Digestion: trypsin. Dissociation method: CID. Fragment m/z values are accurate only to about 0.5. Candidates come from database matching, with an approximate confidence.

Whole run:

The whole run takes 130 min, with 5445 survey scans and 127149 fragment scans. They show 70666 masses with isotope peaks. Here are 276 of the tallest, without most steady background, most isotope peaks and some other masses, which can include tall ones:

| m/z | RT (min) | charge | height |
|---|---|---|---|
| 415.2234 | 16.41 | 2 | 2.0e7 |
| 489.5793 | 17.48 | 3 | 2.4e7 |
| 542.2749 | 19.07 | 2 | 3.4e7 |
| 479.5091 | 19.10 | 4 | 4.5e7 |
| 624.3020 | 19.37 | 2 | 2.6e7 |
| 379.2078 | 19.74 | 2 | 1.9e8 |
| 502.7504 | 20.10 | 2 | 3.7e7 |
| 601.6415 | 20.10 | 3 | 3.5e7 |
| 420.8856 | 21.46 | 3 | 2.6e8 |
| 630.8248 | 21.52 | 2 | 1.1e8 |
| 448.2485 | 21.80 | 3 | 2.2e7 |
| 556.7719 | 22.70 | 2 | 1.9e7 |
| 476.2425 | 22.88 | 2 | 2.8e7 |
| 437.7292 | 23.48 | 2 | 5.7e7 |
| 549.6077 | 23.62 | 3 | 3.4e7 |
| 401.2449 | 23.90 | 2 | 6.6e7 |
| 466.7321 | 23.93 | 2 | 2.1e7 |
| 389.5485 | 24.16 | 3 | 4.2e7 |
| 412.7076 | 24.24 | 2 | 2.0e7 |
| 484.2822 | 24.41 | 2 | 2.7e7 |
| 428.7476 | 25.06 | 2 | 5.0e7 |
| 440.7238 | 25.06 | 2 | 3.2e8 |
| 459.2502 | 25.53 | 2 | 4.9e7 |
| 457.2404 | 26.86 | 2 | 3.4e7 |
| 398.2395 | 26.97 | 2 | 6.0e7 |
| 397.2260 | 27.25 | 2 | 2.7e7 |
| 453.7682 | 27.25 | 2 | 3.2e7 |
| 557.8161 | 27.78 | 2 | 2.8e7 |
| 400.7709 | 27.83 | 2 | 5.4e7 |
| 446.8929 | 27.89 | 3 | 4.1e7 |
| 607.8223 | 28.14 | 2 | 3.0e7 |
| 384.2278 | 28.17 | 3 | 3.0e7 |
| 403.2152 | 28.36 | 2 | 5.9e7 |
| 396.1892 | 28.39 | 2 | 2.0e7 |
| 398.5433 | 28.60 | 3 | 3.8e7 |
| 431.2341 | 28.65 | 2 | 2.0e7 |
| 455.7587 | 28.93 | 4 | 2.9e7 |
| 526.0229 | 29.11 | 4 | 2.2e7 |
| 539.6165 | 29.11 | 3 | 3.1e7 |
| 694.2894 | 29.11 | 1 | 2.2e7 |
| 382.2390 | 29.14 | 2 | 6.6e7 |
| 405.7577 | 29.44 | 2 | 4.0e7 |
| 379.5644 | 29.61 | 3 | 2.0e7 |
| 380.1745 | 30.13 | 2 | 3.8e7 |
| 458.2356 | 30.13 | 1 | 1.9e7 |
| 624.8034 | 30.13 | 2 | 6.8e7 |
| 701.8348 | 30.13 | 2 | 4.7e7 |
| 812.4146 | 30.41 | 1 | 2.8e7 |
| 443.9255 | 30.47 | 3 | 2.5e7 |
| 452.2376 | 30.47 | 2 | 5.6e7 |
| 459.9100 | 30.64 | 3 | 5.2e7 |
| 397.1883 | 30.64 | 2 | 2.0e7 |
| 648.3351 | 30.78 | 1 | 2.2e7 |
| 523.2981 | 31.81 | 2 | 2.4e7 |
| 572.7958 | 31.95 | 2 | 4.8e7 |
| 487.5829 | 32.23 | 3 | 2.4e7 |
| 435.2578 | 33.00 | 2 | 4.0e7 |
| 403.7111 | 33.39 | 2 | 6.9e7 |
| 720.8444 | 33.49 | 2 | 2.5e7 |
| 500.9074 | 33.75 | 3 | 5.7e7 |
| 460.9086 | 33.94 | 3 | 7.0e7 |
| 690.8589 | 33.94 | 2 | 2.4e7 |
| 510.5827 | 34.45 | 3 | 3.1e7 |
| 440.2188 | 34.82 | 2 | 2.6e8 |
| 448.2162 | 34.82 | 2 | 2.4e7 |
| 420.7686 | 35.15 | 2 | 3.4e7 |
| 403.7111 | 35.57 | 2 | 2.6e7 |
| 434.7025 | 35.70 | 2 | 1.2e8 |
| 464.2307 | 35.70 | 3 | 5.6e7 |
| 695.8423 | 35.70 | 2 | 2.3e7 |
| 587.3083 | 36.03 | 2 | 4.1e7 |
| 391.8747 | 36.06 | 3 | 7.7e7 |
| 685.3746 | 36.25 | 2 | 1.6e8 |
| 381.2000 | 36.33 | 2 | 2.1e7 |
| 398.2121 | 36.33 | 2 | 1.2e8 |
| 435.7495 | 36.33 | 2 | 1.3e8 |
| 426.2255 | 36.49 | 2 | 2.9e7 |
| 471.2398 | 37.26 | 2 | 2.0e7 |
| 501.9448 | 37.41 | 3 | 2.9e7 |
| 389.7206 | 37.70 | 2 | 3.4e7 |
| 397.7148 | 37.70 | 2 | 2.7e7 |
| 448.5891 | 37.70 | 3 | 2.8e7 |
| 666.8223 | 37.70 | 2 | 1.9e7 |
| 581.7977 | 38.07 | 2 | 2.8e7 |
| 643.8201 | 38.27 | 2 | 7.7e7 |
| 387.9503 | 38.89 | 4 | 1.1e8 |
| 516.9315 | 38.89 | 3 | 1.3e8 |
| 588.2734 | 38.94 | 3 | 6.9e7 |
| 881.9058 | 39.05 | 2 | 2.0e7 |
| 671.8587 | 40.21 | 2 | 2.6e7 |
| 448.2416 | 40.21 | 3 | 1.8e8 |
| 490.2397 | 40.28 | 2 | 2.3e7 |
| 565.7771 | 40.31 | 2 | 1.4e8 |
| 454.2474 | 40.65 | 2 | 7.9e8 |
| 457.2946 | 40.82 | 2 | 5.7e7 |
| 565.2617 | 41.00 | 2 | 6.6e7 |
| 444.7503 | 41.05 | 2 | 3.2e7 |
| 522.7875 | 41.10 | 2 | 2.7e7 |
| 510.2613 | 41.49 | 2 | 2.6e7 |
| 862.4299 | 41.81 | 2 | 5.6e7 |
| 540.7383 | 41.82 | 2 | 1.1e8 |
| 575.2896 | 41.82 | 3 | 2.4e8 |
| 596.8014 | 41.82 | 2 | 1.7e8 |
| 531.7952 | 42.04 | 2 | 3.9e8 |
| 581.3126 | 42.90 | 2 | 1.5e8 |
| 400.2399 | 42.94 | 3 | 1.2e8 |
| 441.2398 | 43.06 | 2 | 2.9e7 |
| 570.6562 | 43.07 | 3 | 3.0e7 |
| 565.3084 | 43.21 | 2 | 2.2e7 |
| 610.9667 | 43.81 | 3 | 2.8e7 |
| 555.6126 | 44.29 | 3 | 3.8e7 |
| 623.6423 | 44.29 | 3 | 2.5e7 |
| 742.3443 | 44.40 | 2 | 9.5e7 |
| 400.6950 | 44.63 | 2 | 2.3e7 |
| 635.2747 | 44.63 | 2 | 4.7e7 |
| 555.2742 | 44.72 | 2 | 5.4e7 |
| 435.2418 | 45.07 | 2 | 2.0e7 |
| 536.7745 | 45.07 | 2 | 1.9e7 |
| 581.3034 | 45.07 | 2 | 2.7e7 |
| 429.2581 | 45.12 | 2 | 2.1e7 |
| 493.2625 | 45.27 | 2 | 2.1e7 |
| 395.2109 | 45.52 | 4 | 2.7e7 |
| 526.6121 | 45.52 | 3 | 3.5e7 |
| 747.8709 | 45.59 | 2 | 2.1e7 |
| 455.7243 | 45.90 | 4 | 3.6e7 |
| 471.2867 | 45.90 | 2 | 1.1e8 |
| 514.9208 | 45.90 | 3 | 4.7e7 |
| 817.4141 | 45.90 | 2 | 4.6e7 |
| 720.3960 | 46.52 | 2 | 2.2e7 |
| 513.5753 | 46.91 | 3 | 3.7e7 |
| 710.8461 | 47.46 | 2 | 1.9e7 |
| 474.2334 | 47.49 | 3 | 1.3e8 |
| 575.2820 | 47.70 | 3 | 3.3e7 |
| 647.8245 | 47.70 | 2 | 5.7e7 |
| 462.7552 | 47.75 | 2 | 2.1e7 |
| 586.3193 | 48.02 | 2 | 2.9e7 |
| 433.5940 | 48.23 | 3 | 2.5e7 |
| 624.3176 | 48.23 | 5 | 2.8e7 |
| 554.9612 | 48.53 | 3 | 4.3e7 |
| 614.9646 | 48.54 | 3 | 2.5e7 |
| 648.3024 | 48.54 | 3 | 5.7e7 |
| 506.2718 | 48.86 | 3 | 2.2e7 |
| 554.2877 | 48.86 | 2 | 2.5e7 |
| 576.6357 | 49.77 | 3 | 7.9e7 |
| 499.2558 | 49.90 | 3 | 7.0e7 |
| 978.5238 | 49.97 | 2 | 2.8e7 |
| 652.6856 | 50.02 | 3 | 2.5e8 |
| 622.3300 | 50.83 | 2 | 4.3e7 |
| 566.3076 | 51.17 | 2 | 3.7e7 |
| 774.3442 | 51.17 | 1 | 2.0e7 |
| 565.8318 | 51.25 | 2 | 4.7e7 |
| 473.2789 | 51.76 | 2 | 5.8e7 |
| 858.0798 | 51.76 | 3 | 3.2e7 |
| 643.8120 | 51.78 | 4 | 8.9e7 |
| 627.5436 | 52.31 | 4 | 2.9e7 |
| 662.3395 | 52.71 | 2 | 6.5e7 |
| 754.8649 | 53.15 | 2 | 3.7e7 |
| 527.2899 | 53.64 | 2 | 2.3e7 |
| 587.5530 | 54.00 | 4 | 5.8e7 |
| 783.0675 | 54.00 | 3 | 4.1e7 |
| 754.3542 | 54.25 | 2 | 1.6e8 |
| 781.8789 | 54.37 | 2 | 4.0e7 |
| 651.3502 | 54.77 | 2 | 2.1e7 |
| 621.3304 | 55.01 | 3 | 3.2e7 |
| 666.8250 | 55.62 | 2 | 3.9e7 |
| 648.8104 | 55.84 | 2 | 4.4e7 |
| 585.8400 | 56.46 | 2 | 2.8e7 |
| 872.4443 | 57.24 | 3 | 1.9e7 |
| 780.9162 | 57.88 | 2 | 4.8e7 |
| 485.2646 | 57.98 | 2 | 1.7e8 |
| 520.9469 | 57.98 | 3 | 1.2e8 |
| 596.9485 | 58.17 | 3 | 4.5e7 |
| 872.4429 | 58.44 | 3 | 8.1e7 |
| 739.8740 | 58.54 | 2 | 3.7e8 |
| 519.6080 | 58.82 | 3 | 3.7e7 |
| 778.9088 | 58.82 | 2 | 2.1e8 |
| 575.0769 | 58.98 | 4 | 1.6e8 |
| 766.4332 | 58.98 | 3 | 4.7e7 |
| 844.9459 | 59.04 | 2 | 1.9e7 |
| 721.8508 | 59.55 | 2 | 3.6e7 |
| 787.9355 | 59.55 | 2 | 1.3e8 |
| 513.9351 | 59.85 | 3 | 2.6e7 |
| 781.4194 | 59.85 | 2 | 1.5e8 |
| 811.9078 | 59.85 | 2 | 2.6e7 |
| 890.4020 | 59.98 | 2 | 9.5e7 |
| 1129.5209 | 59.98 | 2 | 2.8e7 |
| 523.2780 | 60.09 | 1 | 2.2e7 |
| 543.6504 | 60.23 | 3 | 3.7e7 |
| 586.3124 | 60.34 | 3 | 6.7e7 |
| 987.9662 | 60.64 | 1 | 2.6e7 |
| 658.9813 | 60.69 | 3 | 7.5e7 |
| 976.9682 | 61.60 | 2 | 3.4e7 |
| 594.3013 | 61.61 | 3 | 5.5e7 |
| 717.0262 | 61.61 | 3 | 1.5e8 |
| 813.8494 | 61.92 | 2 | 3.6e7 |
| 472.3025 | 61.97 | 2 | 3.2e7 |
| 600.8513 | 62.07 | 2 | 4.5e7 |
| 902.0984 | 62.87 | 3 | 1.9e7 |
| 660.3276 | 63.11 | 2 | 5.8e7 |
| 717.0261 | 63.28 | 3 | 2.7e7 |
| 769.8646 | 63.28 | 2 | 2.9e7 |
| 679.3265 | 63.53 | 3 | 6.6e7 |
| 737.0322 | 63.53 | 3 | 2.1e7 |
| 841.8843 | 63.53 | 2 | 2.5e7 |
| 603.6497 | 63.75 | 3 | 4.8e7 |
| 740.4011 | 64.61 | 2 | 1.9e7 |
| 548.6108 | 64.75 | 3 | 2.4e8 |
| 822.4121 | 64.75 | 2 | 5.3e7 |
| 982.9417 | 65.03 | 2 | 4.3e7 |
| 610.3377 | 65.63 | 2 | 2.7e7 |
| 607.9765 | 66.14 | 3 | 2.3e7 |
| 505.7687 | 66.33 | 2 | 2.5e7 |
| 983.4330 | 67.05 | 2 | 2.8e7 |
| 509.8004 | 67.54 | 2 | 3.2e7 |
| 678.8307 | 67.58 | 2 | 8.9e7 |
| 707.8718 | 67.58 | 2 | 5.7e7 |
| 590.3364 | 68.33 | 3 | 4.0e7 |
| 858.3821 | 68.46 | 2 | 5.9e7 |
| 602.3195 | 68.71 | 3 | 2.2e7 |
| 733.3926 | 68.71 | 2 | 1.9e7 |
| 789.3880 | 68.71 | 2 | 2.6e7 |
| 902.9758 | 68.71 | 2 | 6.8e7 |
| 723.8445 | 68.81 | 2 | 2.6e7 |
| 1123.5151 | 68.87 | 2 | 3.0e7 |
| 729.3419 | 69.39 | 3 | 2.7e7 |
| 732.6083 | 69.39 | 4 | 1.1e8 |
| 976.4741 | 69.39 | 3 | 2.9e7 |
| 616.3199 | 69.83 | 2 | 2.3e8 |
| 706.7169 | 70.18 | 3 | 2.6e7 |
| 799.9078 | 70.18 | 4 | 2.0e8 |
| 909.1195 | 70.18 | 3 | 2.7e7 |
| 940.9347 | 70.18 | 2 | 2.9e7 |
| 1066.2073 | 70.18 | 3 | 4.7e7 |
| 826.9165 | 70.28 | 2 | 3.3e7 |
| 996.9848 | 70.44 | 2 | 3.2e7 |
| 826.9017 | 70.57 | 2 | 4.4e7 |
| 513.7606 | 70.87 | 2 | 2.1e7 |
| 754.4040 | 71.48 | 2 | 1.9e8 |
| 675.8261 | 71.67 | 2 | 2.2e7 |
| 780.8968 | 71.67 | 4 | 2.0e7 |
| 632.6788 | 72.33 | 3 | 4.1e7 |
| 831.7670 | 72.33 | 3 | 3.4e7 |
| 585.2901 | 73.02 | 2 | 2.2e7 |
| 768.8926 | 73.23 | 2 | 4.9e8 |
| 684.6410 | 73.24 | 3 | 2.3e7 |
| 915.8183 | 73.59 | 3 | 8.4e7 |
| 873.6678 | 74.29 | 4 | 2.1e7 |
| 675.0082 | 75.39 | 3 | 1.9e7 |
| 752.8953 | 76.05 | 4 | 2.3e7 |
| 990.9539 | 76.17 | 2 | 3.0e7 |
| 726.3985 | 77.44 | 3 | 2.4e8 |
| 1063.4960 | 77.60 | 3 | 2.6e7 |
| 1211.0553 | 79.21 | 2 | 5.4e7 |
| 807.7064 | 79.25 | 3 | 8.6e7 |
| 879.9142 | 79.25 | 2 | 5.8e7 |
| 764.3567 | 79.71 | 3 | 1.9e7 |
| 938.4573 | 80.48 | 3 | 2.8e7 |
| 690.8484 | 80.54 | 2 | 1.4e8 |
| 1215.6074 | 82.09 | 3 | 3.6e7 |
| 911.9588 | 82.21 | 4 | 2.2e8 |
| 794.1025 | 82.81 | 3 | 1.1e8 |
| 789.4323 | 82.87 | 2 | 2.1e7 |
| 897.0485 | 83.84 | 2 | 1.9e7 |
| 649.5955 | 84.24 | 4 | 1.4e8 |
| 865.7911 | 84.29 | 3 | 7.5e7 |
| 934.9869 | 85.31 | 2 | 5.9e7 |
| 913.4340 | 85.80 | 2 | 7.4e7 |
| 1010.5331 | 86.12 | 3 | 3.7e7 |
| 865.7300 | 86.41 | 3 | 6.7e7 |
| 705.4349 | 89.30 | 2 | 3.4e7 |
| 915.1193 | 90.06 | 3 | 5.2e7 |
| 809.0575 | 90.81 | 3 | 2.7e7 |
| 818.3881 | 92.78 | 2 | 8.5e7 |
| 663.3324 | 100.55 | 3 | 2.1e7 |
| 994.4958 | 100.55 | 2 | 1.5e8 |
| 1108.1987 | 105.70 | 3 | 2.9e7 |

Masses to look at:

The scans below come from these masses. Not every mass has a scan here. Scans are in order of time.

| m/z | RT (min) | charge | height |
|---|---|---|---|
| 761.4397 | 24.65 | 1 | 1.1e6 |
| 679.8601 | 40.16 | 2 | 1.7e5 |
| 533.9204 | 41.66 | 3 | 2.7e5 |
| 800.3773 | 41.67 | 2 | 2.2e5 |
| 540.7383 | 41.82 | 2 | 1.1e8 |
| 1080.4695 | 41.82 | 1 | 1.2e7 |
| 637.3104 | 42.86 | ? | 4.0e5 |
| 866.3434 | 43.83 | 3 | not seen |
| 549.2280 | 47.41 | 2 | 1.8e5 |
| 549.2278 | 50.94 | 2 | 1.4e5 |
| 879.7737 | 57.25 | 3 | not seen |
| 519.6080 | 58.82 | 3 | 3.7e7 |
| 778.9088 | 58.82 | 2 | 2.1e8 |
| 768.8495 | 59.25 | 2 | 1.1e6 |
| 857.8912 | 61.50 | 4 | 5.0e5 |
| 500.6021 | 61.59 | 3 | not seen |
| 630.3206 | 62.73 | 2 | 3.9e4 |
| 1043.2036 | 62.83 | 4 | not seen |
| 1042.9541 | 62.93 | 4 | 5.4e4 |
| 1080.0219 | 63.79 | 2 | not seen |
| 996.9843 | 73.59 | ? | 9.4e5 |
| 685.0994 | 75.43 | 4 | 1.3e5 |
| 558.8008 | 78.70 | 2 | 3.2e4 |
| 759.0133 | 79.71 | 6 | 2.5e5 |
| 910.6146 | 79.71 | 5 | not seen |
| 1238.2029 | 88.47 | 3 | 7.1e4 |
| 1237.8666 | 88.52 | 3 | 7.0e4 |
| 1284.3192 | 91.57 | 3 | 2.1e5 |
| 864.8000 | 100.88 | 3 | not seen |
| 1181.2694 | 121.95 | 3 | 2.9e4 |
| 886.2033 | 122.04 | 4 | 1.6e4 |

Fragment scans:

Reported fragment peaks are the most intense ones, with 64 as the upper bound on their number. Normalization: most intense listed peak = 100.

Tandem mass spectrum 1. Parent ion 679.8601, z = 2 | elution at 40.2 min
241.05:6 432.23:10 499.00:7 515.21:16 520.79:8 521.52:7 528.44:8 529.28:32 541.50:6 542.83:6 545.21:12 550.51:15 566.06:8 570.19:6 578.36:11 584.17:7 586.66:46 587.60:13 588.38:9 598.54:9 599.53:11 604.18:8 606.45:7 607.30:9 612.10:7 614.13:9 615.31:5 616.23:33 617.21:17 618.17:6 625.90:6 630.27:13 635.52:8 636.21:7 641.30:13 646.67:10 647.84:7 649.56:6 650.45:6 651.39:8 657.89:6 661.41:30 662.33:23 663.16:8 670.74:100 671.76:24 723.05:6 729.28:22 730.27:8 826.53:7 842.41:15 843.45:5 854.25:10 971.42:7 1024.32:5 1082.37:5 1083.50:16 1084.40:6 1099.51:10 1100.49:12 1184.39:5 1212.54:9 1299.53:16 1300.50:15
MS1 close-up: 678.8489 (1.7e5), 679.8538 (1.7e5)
ID: EEEELIALKER (99%)
Annotation: 241.05 (b2-H2O), 432.23 (y3), 499.00 (b4-H2O), 545.21 (y4), 612.10 (b5-H2O), 616.23 (y5), 617.21 (y5 iso1), 630.27 (b5), 670.74 (precursor-H2O++), 729.28 (y6), 730.27 (y6 iso1), 842.41 (y7), 843.45 (y7 iso1), 971.42 (y8), 1083.50 (y9-NH3), 1084.40 (y9-NH3 iso1), 1100.49 (y9), 1184.39 (b10), 1212.54 (y10-NH3)

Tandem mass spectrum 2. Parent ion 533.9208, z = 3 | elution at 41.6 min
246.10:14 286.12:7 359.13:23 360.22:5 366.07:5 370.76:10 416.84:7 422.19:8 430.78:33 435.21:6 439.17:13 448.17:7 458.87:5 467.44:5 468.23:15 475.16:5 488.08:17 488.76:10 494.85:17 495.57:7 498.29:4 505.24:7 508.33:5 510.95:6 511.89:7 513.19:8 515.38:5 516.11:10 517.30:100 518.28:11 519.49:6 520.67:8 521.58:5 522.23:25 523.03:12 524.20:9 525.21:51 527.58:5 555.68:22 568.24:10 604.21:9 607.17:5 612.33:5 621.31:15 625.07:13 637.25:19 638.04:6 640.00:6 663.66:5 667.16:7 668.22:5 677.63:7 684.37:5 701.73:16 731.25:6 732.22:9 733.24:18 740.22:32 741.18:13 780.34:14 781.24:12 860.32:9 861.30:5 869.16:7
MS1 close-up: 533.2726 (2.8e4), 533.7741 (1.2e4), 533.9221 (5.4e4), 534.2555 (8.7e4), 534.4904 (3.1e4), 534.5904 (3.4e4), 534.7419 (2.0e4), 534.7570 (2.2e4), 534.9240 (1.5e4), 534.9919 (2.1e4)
ID: KPVDQYEDCYLAR (99%)
Annotation: 246.10 (y2), 359.13 (y3), 360.22 (y3 iso1), 366.07 (b6++), 370.76 (y6++), 430.78 (b7++), 435.21 (y7++), 488.08 (b8++), 505.24 (y4-NH3), 522.23 (y4), 568.24 (b5), 621.31 (b10++), 731.25 (b6), 740.22 (y6), 741.18 (y6 iso1), 860.32 (b7), 861.30 (b7 iso1)

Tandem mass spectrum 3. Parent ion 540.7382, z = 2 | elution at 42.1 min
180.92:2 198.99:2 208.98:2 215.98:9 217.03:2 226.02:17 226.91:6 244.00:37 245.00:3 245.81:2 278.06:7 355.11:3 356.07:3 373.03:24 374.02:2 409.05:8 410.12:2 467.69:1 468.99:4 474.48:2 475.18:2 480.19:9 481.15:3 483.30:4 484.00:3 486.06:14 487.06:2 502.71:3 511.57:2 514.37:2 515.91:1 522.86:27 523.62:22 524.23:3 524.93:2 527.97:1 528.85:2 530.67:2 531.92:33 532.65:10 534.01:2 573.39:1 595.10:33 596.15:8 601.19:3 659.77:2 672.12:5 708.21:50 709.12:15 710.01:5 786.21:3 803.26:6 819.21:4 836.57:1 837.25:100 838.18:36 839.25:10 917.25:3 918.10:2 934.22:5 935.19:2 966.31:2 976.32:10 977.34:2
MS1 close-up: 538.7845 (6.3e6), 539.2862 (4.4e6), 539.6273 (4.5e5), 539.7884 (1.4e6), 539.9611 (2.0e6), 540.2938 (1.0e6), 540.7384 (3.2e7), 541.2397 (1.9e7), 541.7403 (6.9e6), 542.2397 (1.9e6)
ID: NEELDAMMK (99%)
Annotation: 215.98 (a2), 226.02 (b2-H2O), 244.00 (b2), 278.06 (y2), 356.07 (b3-NH3), 373.03 (b3), 374.02 (b3 iso1), 409.05 (y3), 410.12 (y3 iso1), 468.99 (b4-NH3), 480.19 (y4), 481.15 (y4 iso1), 486.06 (b4), 487.06 (b4 iso1), 531.92 (precursor-H2O++), 532.65 (precursor-NH3++), 595.10 (y5), 596.15 (y5 iso1), 601.19 (b5), 672.12 (b6), 708.21 (y6), 709.12 (y6 iso1), 786.21 (b7-NH3), 803.26 (b7), 819.21 (y7-H2O), 837.25 (y7), 838.18 (y7 iso1), 917.25 (b8-NH3), 918.10 (b8-NH3 iso1), 934.22 (b8), 935.19 (b8 iso1), 966.31 (y8)

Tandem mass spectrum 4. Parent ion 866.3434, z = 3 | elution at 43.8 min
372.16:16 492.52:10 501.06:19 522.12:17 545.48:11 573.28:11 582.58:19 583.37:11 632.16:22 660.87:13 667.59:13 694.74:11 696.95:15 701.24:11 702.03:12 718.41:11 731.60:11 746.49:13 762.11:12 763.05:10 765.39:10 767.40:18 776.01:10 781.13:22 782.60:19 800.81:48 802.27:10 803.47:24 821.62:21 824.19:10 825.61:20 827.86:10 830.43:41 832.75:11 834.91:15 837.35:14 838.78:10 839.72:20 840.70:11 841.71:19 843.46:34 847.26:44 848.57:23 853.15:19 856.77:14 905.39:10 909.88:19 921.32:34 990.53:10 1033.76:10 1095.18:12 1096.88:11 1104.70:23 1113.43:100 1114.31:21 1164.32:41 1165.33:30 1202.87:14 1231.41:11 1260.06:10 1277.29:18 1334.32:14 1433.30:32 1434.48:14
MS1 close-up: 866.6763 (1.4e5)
ID: VPNFDQSDSDGDGVGDAC[Carbamidomethyl]DNC[Carbamidomethyl]PQK (90%)
Annotation: 372.16 (y3), 573.28 (b5), 582.58 (y10++), 632.16 (y11++), 660.87 (y12++), 667.59 (b13++), 701.24 (b6), 718.41 (y13++), 803.47 (b16++), 838.78 (b17++ or y16-H2O++), 905.39 (y17++), 909.88 (b18-H2O++), 921.32 (y7), 1113.43 (b21++), 1164.32 (y10), 1165.33 (y10 iso1), 1277.29 (b12), 1334.32 (b13), 1433.30 (b14), 1434.48 (b14 iso1)

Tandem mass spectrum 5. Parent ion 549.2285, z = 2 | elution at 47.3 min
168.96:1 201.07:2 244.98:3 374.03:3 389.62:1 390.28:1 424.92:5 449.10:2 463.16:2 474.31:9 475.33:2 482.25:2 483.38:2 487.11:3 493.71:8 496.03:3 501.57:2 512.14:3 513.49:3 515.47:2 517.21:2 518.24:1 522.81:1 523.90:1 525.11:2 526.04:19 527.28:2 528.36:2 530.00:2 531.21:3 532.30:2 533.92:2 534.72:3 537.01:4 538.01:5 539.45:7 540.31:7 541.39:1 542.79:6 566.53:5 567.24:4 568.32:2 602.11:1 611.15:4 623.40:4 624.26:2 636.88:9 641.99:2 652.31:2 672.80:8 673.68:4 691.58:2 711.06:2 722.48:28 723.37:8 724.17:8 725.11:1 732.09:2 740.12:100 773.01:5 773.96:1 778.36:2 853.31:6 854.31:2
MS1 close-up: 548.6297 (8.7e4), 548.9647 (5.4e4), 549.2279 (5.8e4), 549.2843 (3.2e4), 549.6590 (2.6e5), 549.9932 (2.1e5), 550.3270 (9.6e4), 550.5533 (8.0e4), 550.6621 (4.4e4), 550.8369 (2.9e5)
ID: N[Deamidated]EELDAM[Oxidation]MK (25%) / N[Deamidated]EELDAMM[Oxidation]K (25%)
The site of the modification is ambiguous.
Annotation, taking the likeliest candidate: 244.98 (b2), 374.03 (b3), 424.92 (y3), 487.11 (b4), 496.03 (y4), 611.15 (y5), 724.17 (y6), 725.11 (y6 iso1), 853.31 (y7), 854.31 (y7 iso1)

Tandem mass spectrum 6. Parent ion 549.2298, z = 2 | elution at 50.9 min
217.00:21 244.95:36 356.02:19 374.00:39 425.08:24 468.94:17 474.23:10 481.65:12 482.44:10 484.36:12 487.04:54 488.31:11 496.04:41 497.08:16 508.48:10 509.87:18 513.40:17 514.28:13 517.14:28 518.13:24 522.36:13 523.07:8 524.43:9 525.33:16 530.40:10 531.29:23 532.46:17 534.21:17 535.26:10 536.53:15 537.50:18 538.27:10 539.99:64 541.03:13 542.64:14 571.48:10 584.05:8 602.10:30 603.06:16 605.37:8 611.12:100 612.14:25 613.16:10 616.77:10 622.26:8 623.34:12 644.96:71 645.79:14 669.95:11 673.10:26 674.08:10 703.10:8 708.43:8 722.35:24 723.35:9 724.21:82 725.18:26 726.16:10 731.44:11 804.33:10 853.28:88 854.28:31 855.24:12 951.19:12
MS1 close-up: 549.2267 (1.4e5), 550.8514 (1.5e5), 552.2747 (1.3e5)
ID: N[Deamidated]EELDAMM[Oxidation]K (90%) / N[Deamidated]EELDAM[Oxidation]MK (10%)
The site of the modification is ambiguous.
Annotation, taking the likeliest candidate: 217.00 (a2), 244.95 (b2), 356.02 (b3-H2O), 374.00 (b3), 425.08 (y3), 487.04 (b4), 496.04 (y4), 497.08 (y4 iso1), 539.99 (precursor-H2O++), 602.10 (b5), 603.06 (b5 iso1), 611.12 (y5), 612.14 (y5 iso1), 673.10 (b6), 674.08 (b6 iso1), 724.21 (y6), 725.18 (y6 iso1), 853.28 (y7), 854.28 (y7 iso1), 951.19 (b8)

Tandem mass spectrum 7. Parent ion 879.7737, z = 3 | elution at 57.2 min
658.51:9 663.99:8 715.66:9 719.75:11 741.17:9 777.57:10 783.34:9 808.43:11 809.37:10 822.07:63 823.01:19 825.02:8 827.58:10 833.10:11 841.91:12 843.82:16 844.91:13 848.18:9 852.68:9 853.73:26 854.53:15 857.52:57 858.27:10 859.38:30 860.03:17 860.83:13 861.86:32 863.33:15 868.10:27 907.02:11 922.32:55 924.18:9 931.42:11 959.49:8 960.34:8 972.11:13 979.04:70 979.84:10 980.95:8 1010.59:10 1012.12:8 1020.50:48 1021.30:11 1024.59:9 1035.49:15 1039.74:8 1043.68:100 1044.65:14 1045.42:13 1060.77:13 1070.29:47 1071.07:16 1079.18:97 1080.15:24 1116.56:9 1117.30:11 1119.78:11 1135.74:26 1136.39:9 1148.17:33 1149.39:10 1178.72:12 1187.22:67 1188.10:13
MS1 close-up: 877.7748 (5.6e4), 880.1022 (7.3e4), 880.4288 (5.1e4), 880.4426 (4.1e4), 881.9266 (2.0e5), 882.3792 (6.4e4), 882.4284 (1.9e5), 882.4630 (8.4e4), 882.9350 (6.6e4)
ID: YTCLAENEAGSQTSVGELIVKEPAK (90%)
Annotation: 822.07 (y16++), 857.52 (y17++), 861.86 (b17-H2O++), 922.32 (y18++), 979.04 (y19++), 1043.68 (y20++), 1079.18 (y21++), 1135.74 (y22++), 1187.22 (y23++)

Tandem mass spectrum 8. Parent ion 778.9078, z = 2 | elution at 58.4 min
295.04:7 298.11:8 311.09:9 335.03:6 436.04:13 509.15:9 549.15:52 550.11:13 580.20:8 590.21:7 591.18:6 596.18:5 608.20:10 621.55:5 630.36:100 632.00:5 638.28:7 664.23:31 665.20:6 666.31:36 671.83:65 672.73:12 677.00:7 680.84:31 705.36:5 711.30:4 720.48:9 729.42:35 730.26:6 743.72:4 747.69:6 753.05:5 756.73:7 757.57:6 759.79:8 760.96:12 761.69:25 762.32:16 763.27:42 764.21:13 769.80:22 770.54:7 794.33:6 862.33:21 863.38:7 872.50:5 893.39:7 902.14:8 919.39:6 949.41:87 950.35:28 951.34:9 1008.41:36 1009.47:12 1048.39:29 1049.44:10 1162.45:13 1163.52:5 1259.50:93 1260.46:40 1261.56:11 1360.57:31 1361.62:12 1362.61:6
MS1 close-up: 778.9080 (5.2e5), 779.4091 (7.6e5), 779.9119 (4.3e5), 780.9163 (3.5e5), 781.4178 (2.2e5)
ID: VPTPNVSVVDLTC[Carbamidomethyl]R (99%)
Annotation: 298.11 (b3), 335.03 (y2), 436.04 (y3), 509.15 (b5), 549.15 (y4), 550.11 (y4 iso1), 580.20 (a6), 590.21 (b6-H2O), 608.20 (b6), 630.36 (y11++), 664.23 (y5), 665.20 (y5 iso1), 671.83 (y12-H2O++), 680.84 (y12++), 720.48 (y13-H2O++), 729.42 (y13++), 763.27 (y6), 764.21 (y6 iso1), 769.80 (precursor-H2O++), 794.33 (b8), 862.33 (y7), 863.38 (y7 iso1), 893.39 (b9), 949.41 (y8), 950.35 (y8 iso1), 1008.41 (b10), 1009.47 (b10 iso1), 1048.39 (y9), 1049.44 (y9 iso1), 1162.45 (y10), 1163.52 (y10 iso1), 1259.50 (y11), 1260.46 (y11 iso1), 1360.57 (y12), 1361.62 (y12 iso1)

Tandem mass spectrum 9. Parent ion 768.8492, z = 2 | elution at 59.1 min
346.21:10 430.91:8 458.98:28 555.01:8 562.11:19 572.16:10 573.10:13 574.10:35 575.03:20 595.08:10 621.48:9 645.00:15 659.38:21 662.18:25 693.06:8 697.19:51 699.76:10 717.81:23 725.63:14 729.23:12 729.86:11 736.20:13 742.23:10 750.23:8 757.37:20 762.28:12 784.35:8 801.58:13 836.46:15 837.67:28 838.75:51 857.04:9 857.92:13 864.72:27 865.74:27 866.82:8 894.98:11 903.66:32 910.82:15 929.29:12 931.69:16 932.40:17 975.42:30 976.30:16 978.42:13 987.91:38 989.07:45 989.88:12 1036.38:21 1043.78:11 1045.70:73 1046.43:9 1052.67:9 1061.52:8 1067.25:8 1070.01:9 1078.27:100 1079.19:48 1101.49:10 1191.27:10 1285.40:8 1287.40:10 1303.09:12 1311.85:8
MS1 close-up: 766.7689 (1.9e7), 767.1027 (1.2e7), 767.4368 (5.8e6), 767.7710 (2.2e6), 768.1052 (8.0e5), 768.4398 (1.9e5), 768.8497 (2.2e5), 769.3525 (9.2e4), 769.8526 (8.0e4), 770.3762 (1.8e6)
ID: DVMICPDTSLEDAK (70%)
Annotation: 346.21 (b3), 458.98 (b4), 562.11 (b5), 659.38 (b6), 662.18 (y6), 975.42 (y9), 976.30 (y9 iso1), 1078.27 (y10), 1079.19 (y10 iso1), 1191.27 (y11)

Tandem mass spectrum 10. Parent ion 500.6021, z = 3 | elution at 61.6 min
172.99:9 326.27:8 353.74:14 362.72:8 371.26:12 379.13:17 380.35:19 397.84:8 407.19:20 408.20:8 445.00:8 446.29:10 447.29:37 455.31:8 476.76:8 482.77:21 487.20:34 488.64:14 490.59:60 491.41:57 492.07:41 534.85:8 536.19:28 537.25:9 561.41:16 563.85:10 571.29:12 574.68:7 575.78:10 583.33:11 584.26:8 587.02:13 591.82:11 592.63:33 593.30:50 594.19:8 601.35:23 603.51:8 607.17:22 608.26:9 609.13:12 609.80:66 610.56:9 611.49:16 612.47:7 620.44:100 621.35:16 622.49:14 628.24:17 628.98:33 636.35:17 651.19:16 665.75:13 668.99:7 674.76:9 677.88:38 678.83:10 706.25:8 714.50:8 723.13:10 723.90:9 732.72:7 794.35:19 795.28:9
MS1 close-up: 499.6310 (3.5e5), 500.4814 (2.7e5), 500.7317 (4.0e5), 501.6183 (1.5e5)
Compared with scan 8, the neutral mass is about 57.02 Da lighter. The peaks in common include that scan's b8. Shifted by that mass: that scan's y3 to 379.13, y4 to 492.07, y5 to 607.17, y6 to 706.25.
ID: VPTPNVSVVDLTCR (65%)
Annotation: 353.74 (y6++), 379.13 (y3), 397.84 (b8++), 492.07 (y4), 561.41 (b11++), 607.17 (y5), 706.25 (y6), 794.35 (b8), 795.28 (b8 iso1)

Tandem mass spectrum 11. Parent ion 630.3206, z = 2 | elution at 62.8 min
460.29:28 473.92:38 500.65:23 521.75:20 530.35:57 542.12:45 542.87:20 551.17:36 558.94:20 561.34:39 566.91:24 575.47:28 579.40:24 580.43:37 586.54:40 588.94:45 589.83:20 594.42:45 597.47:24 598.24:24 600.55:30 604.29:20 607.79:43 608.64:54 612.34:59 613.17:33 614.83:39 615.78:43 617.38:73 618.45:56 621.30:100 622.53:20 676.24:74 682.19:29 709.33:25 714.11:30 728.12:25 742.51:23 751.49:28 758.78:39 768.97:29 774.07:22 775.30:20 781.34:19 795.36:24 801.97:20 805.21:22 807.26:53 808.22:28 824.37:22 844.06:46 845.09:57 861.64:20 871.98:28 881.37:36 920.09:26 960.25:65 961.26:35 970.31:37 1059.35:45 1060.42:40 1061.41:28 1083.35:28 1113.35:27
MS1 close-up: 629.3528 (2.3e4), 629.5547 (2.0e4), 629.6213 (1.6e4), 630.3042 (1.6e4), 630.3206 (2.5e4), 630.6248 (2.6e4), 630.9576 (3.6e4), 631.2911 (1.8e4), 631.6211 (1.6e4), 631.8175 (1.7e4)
ID: SLVDYMYLQK (99%)
Annotation: 530.35 (y8++), 551.17 (y4), 621.30 (precursor-H2O++), 682.19 (y5), 709.33 (b6), 845.09 (y6), 960.25 (y7), 961.26 (y7 iso1), 1059.35 (y8), 1113.35 (b9)

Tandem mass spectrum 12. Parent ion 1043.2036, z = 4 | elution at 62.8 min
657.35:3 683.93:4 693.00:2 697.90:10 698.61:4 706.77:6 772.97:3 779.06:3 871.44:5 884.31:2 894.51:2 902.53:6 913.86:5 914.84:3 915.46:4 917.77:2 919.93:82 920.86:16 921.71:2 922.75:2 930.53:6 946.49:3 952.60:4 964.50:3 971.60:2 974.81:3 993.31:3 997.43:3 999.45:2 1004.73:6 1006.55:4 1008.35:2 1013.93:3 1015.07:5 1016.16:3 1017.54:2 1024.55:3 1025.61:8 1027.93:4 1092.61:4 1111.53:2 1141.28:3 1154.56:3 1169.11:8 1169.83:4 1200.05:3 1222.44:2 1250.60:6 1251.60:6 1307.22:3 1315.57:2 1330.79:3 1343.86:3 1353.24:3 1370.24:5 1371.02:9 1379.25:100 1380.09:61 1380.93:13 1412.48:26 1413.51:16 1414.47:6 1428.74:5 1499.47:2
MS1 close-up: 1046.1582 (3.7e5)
ID: KYIQTDSGPYC[Carbamidomethyl]VPC[Carbamidomethyl]YDNTFANTC[Carbamidomethyl]AEC[Carbamidomethyl]QQLIGHDSR with an M+1 precursor (85%)
Annotation: 919.93 (y23+++), 1111.53 (y19++), 1169.11 (y20++), 1250.60 (y21++), 1371.02 (y23-NH3++), 1379.25 (y23++), 1412.48 (b12), 1428.74 (y24++)

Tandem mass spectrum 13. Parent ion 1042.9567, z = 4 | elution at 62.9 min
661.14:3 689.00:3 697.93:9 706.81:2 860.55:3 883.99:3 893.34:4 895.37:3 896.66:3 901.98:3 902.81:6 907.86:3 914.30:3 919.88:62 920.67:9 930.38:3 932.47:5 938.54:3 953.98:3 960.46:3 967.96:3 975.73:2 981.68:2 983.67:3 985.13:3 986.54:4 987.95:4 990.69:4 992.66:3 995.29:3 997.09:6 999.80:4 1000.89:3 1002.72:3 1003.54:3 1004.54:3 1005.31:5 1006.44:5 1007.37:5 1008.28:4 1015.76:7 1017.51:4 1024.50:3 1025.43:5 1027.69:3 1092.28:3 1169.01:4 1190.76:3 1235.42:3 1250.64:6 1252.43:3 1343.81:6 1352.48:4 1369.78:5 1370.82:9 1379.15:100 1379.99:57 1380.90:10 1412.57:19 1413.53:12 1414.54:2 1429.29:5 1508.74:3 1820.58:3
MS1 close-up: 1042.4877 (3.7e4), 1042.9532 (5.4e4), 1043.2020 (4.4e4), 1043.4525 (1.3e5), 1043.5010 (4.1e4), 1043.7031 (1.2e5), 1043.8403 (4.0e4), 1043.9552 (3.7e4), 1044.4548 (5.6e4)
ID: KYIQTDSGPYC[Carbamidomethyl]VPC[Carbamidomethyl]YDNTFANTC[Carbamidomethyl]AEC[Carbamidomethyl]QQLIGHDSR (90%)
Annotation: 697.93 (b12-H2O++ or y18-NH3+++), 893.34 (b8), 919.88 (y23+++), 1169.01 (y20++), 1250.64 (y21++), 1370.82 (y23-NH3++), 1379.15 (y23++), 1412.57 (b12), 1508.74 (y25++)

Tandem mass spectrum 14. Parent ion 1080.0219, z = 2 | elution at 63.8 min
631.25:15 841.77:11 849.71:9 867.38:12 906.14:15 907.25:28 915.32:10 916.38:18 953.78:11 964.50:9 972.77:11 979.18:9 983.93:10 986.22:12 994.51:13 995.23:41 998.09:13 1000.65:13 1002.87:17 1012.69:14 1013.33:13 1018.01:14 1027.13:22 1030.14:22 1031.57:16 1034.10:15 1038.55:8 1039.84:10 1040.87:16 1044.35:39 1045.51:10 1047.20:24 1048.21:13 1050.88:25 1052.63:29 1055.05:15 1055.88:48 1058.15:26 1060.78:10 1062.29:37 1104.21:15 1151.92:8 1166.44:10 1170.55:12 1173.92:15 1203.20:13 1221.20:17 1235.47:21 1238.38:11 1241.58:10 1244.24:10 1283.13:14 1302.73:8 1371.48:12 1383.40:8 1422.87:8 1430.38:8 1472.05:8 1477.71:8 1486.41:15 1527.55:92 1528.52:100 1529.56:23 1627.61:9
ID: ASMLEVPGAEEEPATGDLVSR with an M+1 precursor (60%)
Annotation: 631.25 (b6), 915.32 (y9), 1000.65 (y19++), 1044.35 (y10), 1045.51 (y10 iso1), 1430.38 (y14), 1527.55 (y15), 1528.52 (y15 iso1)

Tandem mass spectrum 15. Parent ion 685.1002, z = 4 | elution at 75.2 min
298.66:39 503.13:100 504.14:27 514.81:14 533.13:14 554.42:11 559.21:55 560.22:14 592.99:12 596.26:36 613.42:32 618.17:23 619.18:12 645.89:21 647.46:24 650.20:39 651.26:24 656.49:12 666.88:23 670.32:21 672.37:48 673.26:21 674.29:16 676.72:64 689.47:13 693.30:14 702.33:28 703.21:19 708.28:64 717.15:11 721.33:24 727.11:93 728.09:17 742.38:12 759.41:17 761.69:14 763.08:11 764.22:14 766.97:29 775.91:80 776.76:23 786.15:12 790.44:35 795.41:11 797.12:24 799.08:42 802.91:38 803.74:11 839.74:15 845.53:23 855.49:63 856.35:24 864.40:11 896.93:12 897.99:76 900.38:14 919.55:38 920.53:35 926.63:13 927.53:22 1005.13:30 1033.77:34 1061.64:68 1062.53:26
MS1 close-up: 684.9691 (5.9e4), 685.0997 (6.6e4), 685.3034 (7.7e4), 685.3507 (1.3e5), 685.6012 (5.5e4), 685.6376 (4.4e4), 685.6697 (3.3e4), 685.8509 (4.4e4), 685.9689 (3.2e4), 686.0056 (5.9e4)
ID: YALKDTDEEVREFLQNNLNLQGK (99%)
Annotation: 514.81 (y9++), 533.13 (b13+++ or b9++), 559.21 (y5), 560.22 (y5 iso1), 613.42 (b15+++), 672.37 (y6), 673.26 (y6 iso1), 727.11 (b18+++), 799.08 (b13++), 802.91 (b20+++), 855.49 (b14++), 900.38 (y8), 919.55 (b15++), 1033.77 (b17++)

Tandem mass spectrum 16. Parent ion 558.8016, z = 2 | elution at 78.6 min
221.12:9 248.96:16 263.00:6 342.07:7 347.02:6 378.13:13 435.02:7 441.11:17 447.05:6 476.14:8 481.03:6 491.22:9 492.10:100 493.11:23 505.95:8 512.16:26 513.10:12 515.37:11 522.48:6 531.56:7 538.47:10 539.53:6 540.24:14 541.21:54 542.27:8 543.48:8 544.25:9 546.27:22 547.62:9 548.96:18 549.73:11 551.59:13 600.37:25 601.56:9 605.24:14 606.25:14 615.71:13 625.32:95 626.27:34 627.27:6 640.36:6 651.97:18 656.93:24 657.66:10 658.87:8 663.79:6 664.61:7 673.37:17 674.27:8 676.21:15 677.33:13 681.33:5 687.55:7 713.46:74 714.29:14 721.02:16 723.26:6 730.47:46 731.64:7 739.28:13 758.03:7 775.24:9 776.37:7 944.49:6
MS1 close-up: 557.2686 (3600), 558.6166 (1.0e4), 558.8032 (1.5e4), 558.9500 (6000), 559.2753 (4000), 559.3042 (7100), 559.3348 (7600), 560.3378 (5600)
ID: VEIVAINDPF (99%)
Annotation: 263.00 (y2), 342.07 (b3), 378.13 (y3), 441.11 (b4), 492.10 (y4), 493.11 (y4 iso1), 512.16 (b5), 513.10 (b5 iso1), 605.24 (y5), 625.32 (b6), 626.27 (b6 iso1), 676.21 (y6), 739.28 (b7), 775.24 (y7)

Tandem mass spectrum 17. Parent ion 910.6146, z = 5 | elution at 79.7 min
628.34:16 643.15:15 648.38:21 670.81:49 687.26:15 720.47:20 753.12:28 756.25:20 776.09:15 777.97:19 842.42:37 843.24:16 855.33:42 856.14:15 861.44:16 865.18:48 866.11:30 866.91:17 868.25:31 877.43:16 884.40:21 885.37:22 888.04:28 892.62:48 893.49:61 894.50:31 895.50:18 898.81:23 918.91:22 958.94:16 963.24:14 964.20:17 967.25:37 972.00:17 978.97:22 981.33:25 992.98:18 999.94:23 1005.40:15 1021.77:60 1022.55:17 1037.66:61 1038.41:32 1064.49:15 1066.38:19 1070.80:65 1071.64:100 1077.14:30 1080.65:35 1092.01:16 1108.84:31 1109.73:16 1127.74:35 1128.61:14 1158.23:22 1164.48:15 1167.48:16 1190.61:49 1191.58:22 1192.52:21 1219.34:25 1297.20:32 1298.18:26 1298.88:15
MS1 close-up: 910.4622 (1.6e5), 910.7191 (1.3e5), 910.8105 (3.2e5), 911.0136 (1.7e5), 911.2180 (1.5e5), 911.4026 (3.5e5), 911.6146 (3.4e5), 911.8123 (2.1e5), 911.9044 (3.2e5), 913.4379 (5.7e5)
ID: DEGGRHEISPFDVDEIC[Carbamidomethyl]PISLHEMQAHIFHMENLSMDGR (90%)
Annotation: 670.81 (b12++), 720.47 (b13++), 777.97 (b14++), 842.42 (b15++), 865.18 (y22+++), 877.43 (b8-NH3), 893.49 (y15++), 978.97 (b17++), 981.33 (b9), 1037.66 (y26+++), 1070.80 (y27+++), 1108.84 (y28+++), 1127.74 (b20++), 1297.20 (y22++)

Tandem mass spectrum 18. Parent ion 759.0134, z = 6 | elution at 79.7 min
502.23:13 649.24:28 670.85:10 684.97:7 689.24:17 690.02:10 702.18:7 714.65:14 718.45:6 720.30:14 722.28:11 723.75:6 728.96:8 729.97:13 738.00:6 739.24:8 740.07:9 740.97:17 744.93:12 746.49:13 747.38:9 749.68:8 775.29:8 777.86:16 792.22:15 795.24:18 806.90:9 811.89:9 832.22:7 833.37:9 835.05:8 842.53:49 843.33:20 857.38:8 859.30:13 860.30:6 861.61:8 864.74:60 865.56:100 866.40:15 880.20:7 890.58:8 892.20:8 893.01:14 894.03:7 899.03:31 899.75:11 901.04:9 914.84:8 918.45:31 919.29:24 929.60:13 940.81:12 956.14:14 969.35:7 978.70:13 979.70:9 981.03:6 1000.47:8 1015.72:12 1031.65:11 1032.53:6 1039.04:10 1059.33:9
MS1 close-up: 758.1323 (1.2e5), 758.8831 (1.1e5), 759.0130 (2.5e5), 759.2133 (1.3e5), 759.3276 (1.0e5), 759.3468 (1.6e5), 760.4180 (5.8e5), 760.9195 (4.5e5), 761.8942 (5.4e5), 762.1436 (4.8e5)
Same neutral mass as scan 17, at another charge and at about the same time. The peaks in common include that scan's b12++, b13++, b14++, b15++ and y22+++.
ID: DEGGRHEISPFDVDEIC[Carbamidomethyl]PISLHEMQAHIFHMENLSMDGR (90%)
Annotation: 670.85 (b12++), 720.30 (b13++), 775.29 (y7-NH3), 777.86 (b14++), 792.22 (y7), 842.53 (b15++), 865.56 (y22+++), 899.03 (b16++), 918.45 (y23+++)

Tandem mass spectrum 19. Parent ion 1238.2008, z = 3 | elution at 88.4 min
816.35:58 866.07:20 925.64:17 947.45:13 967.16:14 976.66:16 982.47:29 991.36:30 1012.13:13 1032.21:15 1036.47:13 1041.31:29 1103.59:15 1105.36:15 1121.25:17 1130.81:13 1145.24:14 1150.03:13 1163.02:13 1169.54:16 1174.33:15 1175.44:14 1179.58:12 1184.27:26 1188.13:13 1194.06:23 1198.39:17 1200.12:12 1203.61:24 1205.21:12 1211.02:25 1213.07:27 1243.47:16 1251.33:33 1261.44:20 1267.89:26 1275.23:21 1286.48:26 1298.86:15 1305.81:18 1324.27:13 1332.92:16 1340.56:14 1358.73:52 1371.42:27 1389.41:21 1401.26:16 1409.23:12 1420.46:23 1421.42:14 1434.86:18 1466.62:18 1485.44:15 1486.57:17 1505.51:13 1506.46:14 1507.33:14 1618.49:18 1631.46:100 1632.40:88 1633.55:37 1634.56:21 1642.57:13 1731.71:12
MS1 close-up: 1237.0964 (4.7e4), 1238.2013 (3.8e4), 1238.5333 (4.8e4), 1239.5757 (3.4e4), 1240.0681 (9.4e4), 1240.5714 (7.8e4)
ID: MSLDDWQTHYDILAEYVPNSC[Carbamidomethyl]DGETDQFSFK with an M+1 precursor (60%)
Annotation: 816.35 (y14++), 866.07 (y15++), 947.45 (y16++), 991.36 (b16++), 1012.13 (y17++), 1041.31 (b17++ or y9-NH3), 1420.46 (y12 or b24++), 1505.51 (b12), 1506.46 (b12 iso1), 1631.46 (y14), 1632.40 (y14 iso1)

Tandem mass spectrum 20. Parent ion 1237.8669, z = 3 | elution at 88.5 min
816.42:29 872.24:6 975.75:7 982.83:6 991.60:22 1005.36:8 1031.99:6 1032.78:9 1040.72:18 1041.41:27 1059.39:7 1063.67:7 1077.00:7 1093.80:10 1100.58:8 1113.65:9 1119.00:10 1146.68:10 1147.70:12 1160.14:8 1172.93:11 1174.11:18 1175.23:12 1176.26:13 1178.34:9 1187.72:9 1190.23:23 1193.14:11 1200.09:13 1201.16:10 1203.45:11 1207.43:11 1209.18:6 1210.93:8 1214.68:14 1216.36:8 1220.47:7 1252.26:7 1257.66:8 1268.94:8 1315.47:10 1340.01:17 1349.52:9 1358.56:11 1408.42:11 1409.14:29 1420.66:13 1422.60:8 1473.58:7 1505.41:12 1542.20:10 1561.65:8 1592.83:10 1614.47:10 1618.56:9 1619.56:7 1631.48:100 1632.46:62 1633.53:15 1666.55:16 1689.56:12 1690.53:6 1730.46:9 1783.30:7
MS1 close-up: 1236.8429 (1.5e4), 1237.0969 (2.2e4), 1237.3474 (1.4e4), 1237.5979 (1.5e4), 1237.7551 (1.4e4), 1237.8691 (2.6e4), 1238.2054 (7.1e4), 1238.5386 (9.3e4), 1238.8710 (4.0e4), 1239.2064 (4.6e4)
ID: MSLDDWQTHYDILAEYVPNSC[Carbamidomethyl]DGETDQFSFK (90%)
Annotation: 816.42 (y14++), 872.24 (y7), 991.60 (b16++), 1031.99 (b17-H2O++), 1040.72 (b17++), 1146.68 (b19++), 1190.23 (b20++), 1315.47 (y11-H2O), 1420.66 (b24++ or y12), 1473.58 (y25-H2O++), 1505.41 (b12), 1592.83 (b27++), 1614.47 (y14-NH3), 1618.56 (b13), 1619.56 (b13 iso1), 1631.48 (y14), 1632.46 (y14 iso1), 1666.55 (b28++), 1689.56 (b14), 1730.46 (y15), 1783.30 (b30++)

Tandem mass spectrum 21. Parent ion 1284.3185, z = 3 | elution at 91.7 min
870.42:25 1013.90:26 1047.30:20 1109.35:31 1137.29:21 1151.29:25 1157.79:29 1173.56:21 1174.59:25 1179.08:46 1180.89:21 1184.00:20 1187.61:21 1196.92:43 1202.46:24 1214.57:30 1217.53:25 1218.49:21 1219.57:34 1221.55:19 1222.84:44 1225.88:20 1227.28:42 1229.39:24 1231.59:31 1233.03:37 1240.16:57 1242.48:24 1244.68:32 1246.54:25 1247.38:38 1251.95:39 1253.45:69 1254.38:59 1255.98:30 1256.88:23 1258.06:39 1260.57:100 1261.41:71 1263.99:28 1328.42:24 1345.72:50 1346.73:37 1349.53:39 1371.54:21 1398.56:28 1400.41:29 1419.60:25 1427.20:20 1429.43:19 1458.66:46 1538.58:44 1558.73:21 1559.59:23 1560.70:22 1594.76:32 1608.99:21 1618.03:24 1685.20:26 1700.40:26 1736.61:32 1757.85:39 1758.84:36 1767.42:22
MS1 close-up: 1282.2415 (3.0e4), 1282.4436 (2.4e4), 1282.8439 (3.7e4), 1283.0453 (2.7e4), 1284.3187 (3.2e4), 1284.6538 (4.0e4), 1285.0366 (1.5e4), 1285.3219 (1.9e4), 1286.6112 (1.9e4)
ID: MIHTPDADLDVTNILQADEPTTLATNTLDLNSVLGK with an M+1 precursor (70%)
Annotation: 1047.30 (b19++), 1109.35 (b10), 1157.79 (y22++), 1173.56 (y11), 1187.61 (b22-H2O++), 1196.92 (b22++), 1214.57 (y23++), 1253.45 (b23++), 1345.72 (y13), 1346.73 (y13 iso1), 1371.54 (y26++), 1458.66 (y14), 1559.59 (y15), 1757.85 (y17), 1758.84 (y17 iso1), 1767.42 (b33++)

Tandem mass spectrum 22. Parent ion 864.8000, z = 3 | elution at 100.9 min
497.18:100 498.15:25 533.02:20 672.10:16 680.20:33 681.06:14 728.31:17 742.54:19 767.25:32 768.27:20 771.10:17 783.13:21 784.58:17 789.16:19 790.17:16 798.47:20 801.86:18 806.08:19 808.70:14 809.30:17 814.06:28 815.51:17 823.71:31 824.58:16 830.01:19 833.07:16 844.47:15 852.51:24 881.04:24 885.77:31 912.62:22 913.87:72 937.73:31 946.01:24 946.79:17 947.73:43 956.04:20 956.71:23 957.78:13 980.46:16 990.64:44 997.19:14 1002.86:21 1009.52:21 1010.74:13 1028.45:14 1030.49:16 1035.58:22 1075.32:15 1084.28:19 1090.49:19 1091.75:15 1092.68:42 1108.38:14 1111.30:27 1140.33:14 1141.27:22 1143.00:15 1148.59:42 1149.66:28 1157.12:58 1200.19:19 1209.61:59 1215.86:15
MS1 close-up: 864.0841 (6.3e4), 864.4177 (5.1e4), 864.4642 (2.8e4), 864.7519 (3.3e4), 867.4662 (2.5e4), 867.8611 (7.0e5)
ID: not identified

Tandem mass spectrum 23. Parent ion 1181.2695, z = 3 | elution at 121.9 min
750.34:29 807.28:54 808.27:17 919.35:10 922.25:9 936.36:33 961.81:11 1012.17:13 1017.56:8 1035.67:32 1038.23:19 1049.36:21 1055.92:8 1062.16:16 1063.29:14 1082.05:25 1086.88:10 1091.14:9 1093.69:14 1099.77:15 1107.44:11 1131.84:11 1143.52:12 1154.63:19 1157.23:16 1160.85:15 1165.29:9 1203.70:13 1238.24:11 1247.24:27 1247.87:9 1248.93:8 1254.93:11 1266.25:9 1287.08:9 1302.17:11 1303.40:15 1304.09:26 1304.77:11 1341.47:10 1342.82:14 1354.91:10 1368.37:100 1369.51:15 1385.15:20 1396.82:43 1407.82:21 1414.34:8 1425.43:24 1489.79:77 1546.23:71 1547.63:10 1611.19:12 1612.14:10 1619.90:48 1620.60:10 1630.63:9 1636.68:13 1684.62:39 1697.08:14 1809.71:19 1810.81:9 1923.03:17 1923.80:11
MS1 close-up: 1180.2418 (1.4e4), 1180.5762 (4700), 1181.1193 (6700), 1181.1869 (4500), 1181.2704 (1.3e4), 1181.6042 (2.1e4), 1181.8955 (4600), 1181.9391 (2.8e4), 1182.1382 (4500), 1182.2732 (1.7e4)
ID: NLIQLYAAIETSHEIILFMEYIEGGELFER (90%)
Annotation: 750.34 (y6), 807.28 (y7), 808.27 (y7 iso1), 919.35 (y8-NH3), 936.36 (y8), 961.81 (b17++), 1035.67 (b18++), 1049.36 (y9), 1143.52 (y29+++), 1238.24 (b21-H2O++), 1247.24 (b21++), 1304.09 (b22++), 1341.47 (y11), 1368.37 (b23++), 1396.82 (b24++), 1425.43 (b25++), 1489.79 (b26++), 1546.23 (b27++), 1619.90 (b28++ or y13), 1684.62 (b29++), 1809.71 (b16), 1810.81 (b16 iso1), 1923.03 (b17)

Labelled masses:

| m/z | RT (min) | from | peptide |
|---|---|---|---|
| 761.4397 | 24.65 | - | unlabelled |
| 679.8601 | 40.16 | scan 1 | EEEELIALKER |
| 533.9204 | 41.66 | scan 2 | KPVDQYEDCYLAR |
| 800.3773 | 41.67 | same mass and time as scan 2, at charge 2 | KPVDQYEDCYLAR |
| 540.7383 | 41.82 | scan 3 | NEELDAMMK |
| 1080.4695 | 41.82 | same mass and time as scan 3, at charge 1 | NEELDAMMK |
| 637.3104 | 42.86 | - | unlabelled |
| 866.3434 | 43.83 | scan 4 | VPNFDQSDSDGDGVGDAC[Carbamidomethyl]DNC[Carbamidomethyl]PQK |
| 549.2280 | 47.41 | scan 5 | N[Deamidated]EELDAM[Oxidation]MK (only a guess) |
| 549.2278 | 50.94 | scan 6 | N[Deamidated]EELDAMM[Oxidation]K (site uncertain) |
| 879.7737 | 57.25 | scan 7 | YTCLAENEAGSQTSVGELIVKEPAK |
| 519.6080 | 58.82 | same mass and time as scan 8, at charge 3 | VPTPNVSVVDLTC[Carbamidomethyl]R |
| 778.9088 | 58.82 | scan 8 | VPTPNVSVVDLTC[Carbamidomethyl]R |
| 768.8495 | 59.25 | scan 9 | DVMICPDTSLEDAK (uncertain) |
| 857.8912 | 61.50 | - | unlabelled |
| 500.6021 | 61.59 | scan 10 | VPTPNVSVVDLTCR (uncertain) |
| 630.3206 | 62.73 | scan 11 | SLVDYMYLQK |
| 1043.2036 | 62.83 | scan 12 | KYIQTDSGPYC[Carbamidomethyl]VPC[Carbamidomethyl]YDNTFANTC[Carbamidomethyl]AEC[Carbamidomethyl]QQLIGHDSR with an M+1 precursor |
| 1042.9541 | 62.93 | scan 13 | KYIQTDSGPYC[Carbamidomethyl]VPC[Carbamidomethyl]YDNTFANTC[Carbamidomethyl]AEC[Carbamidomethyl]QQLIGHDSR |
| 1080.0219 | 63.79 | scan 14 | ASMLEVPGAEEEPATGDLVSR with an M+1 precursor (uncertain) |
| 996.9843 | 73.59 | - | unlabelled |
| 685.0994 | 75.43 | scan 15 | YALKDTDEEVREFLQNNLNLQGK |
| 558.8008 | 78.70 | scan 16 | VEIVAINDPF |
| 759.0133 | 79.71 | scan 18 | DEGGRHEISPFDVDEIC[Carbamidomethyl]PISLHEMQAHIFHMENLSMDGR |
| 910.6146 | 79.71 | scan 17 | DEGGRHEISPFDVDEIC[Carbamidomethyl]PISLHEMQAHIFHMENLSMDGR |
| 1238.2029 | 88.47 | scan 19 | MSLDDWQTHYDILAEYVPNSC[Carbamidomethyl]DGETDQFSFK with an M+1 precursor (uncertain) |
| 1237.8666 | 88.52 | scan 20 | MSLDDWQTHYDILAEYVPNSC[Carbamidomethyl]DGETDQFSFK |
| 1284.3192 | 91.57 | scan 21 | MIHTPDADLDVTNILQADEPTTLATNTLDLNSVLGK with an M+1 precursor (uncertain) |
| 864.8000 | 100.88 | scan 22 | unlabelled |
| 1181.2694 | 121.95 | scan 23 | NLIQLYAAIETSHEIILFMEYIEGGELFER |
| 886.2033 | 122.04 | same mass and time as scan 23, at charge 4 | NLIQLYAAIETSHEIILFMEYIEGGELFER |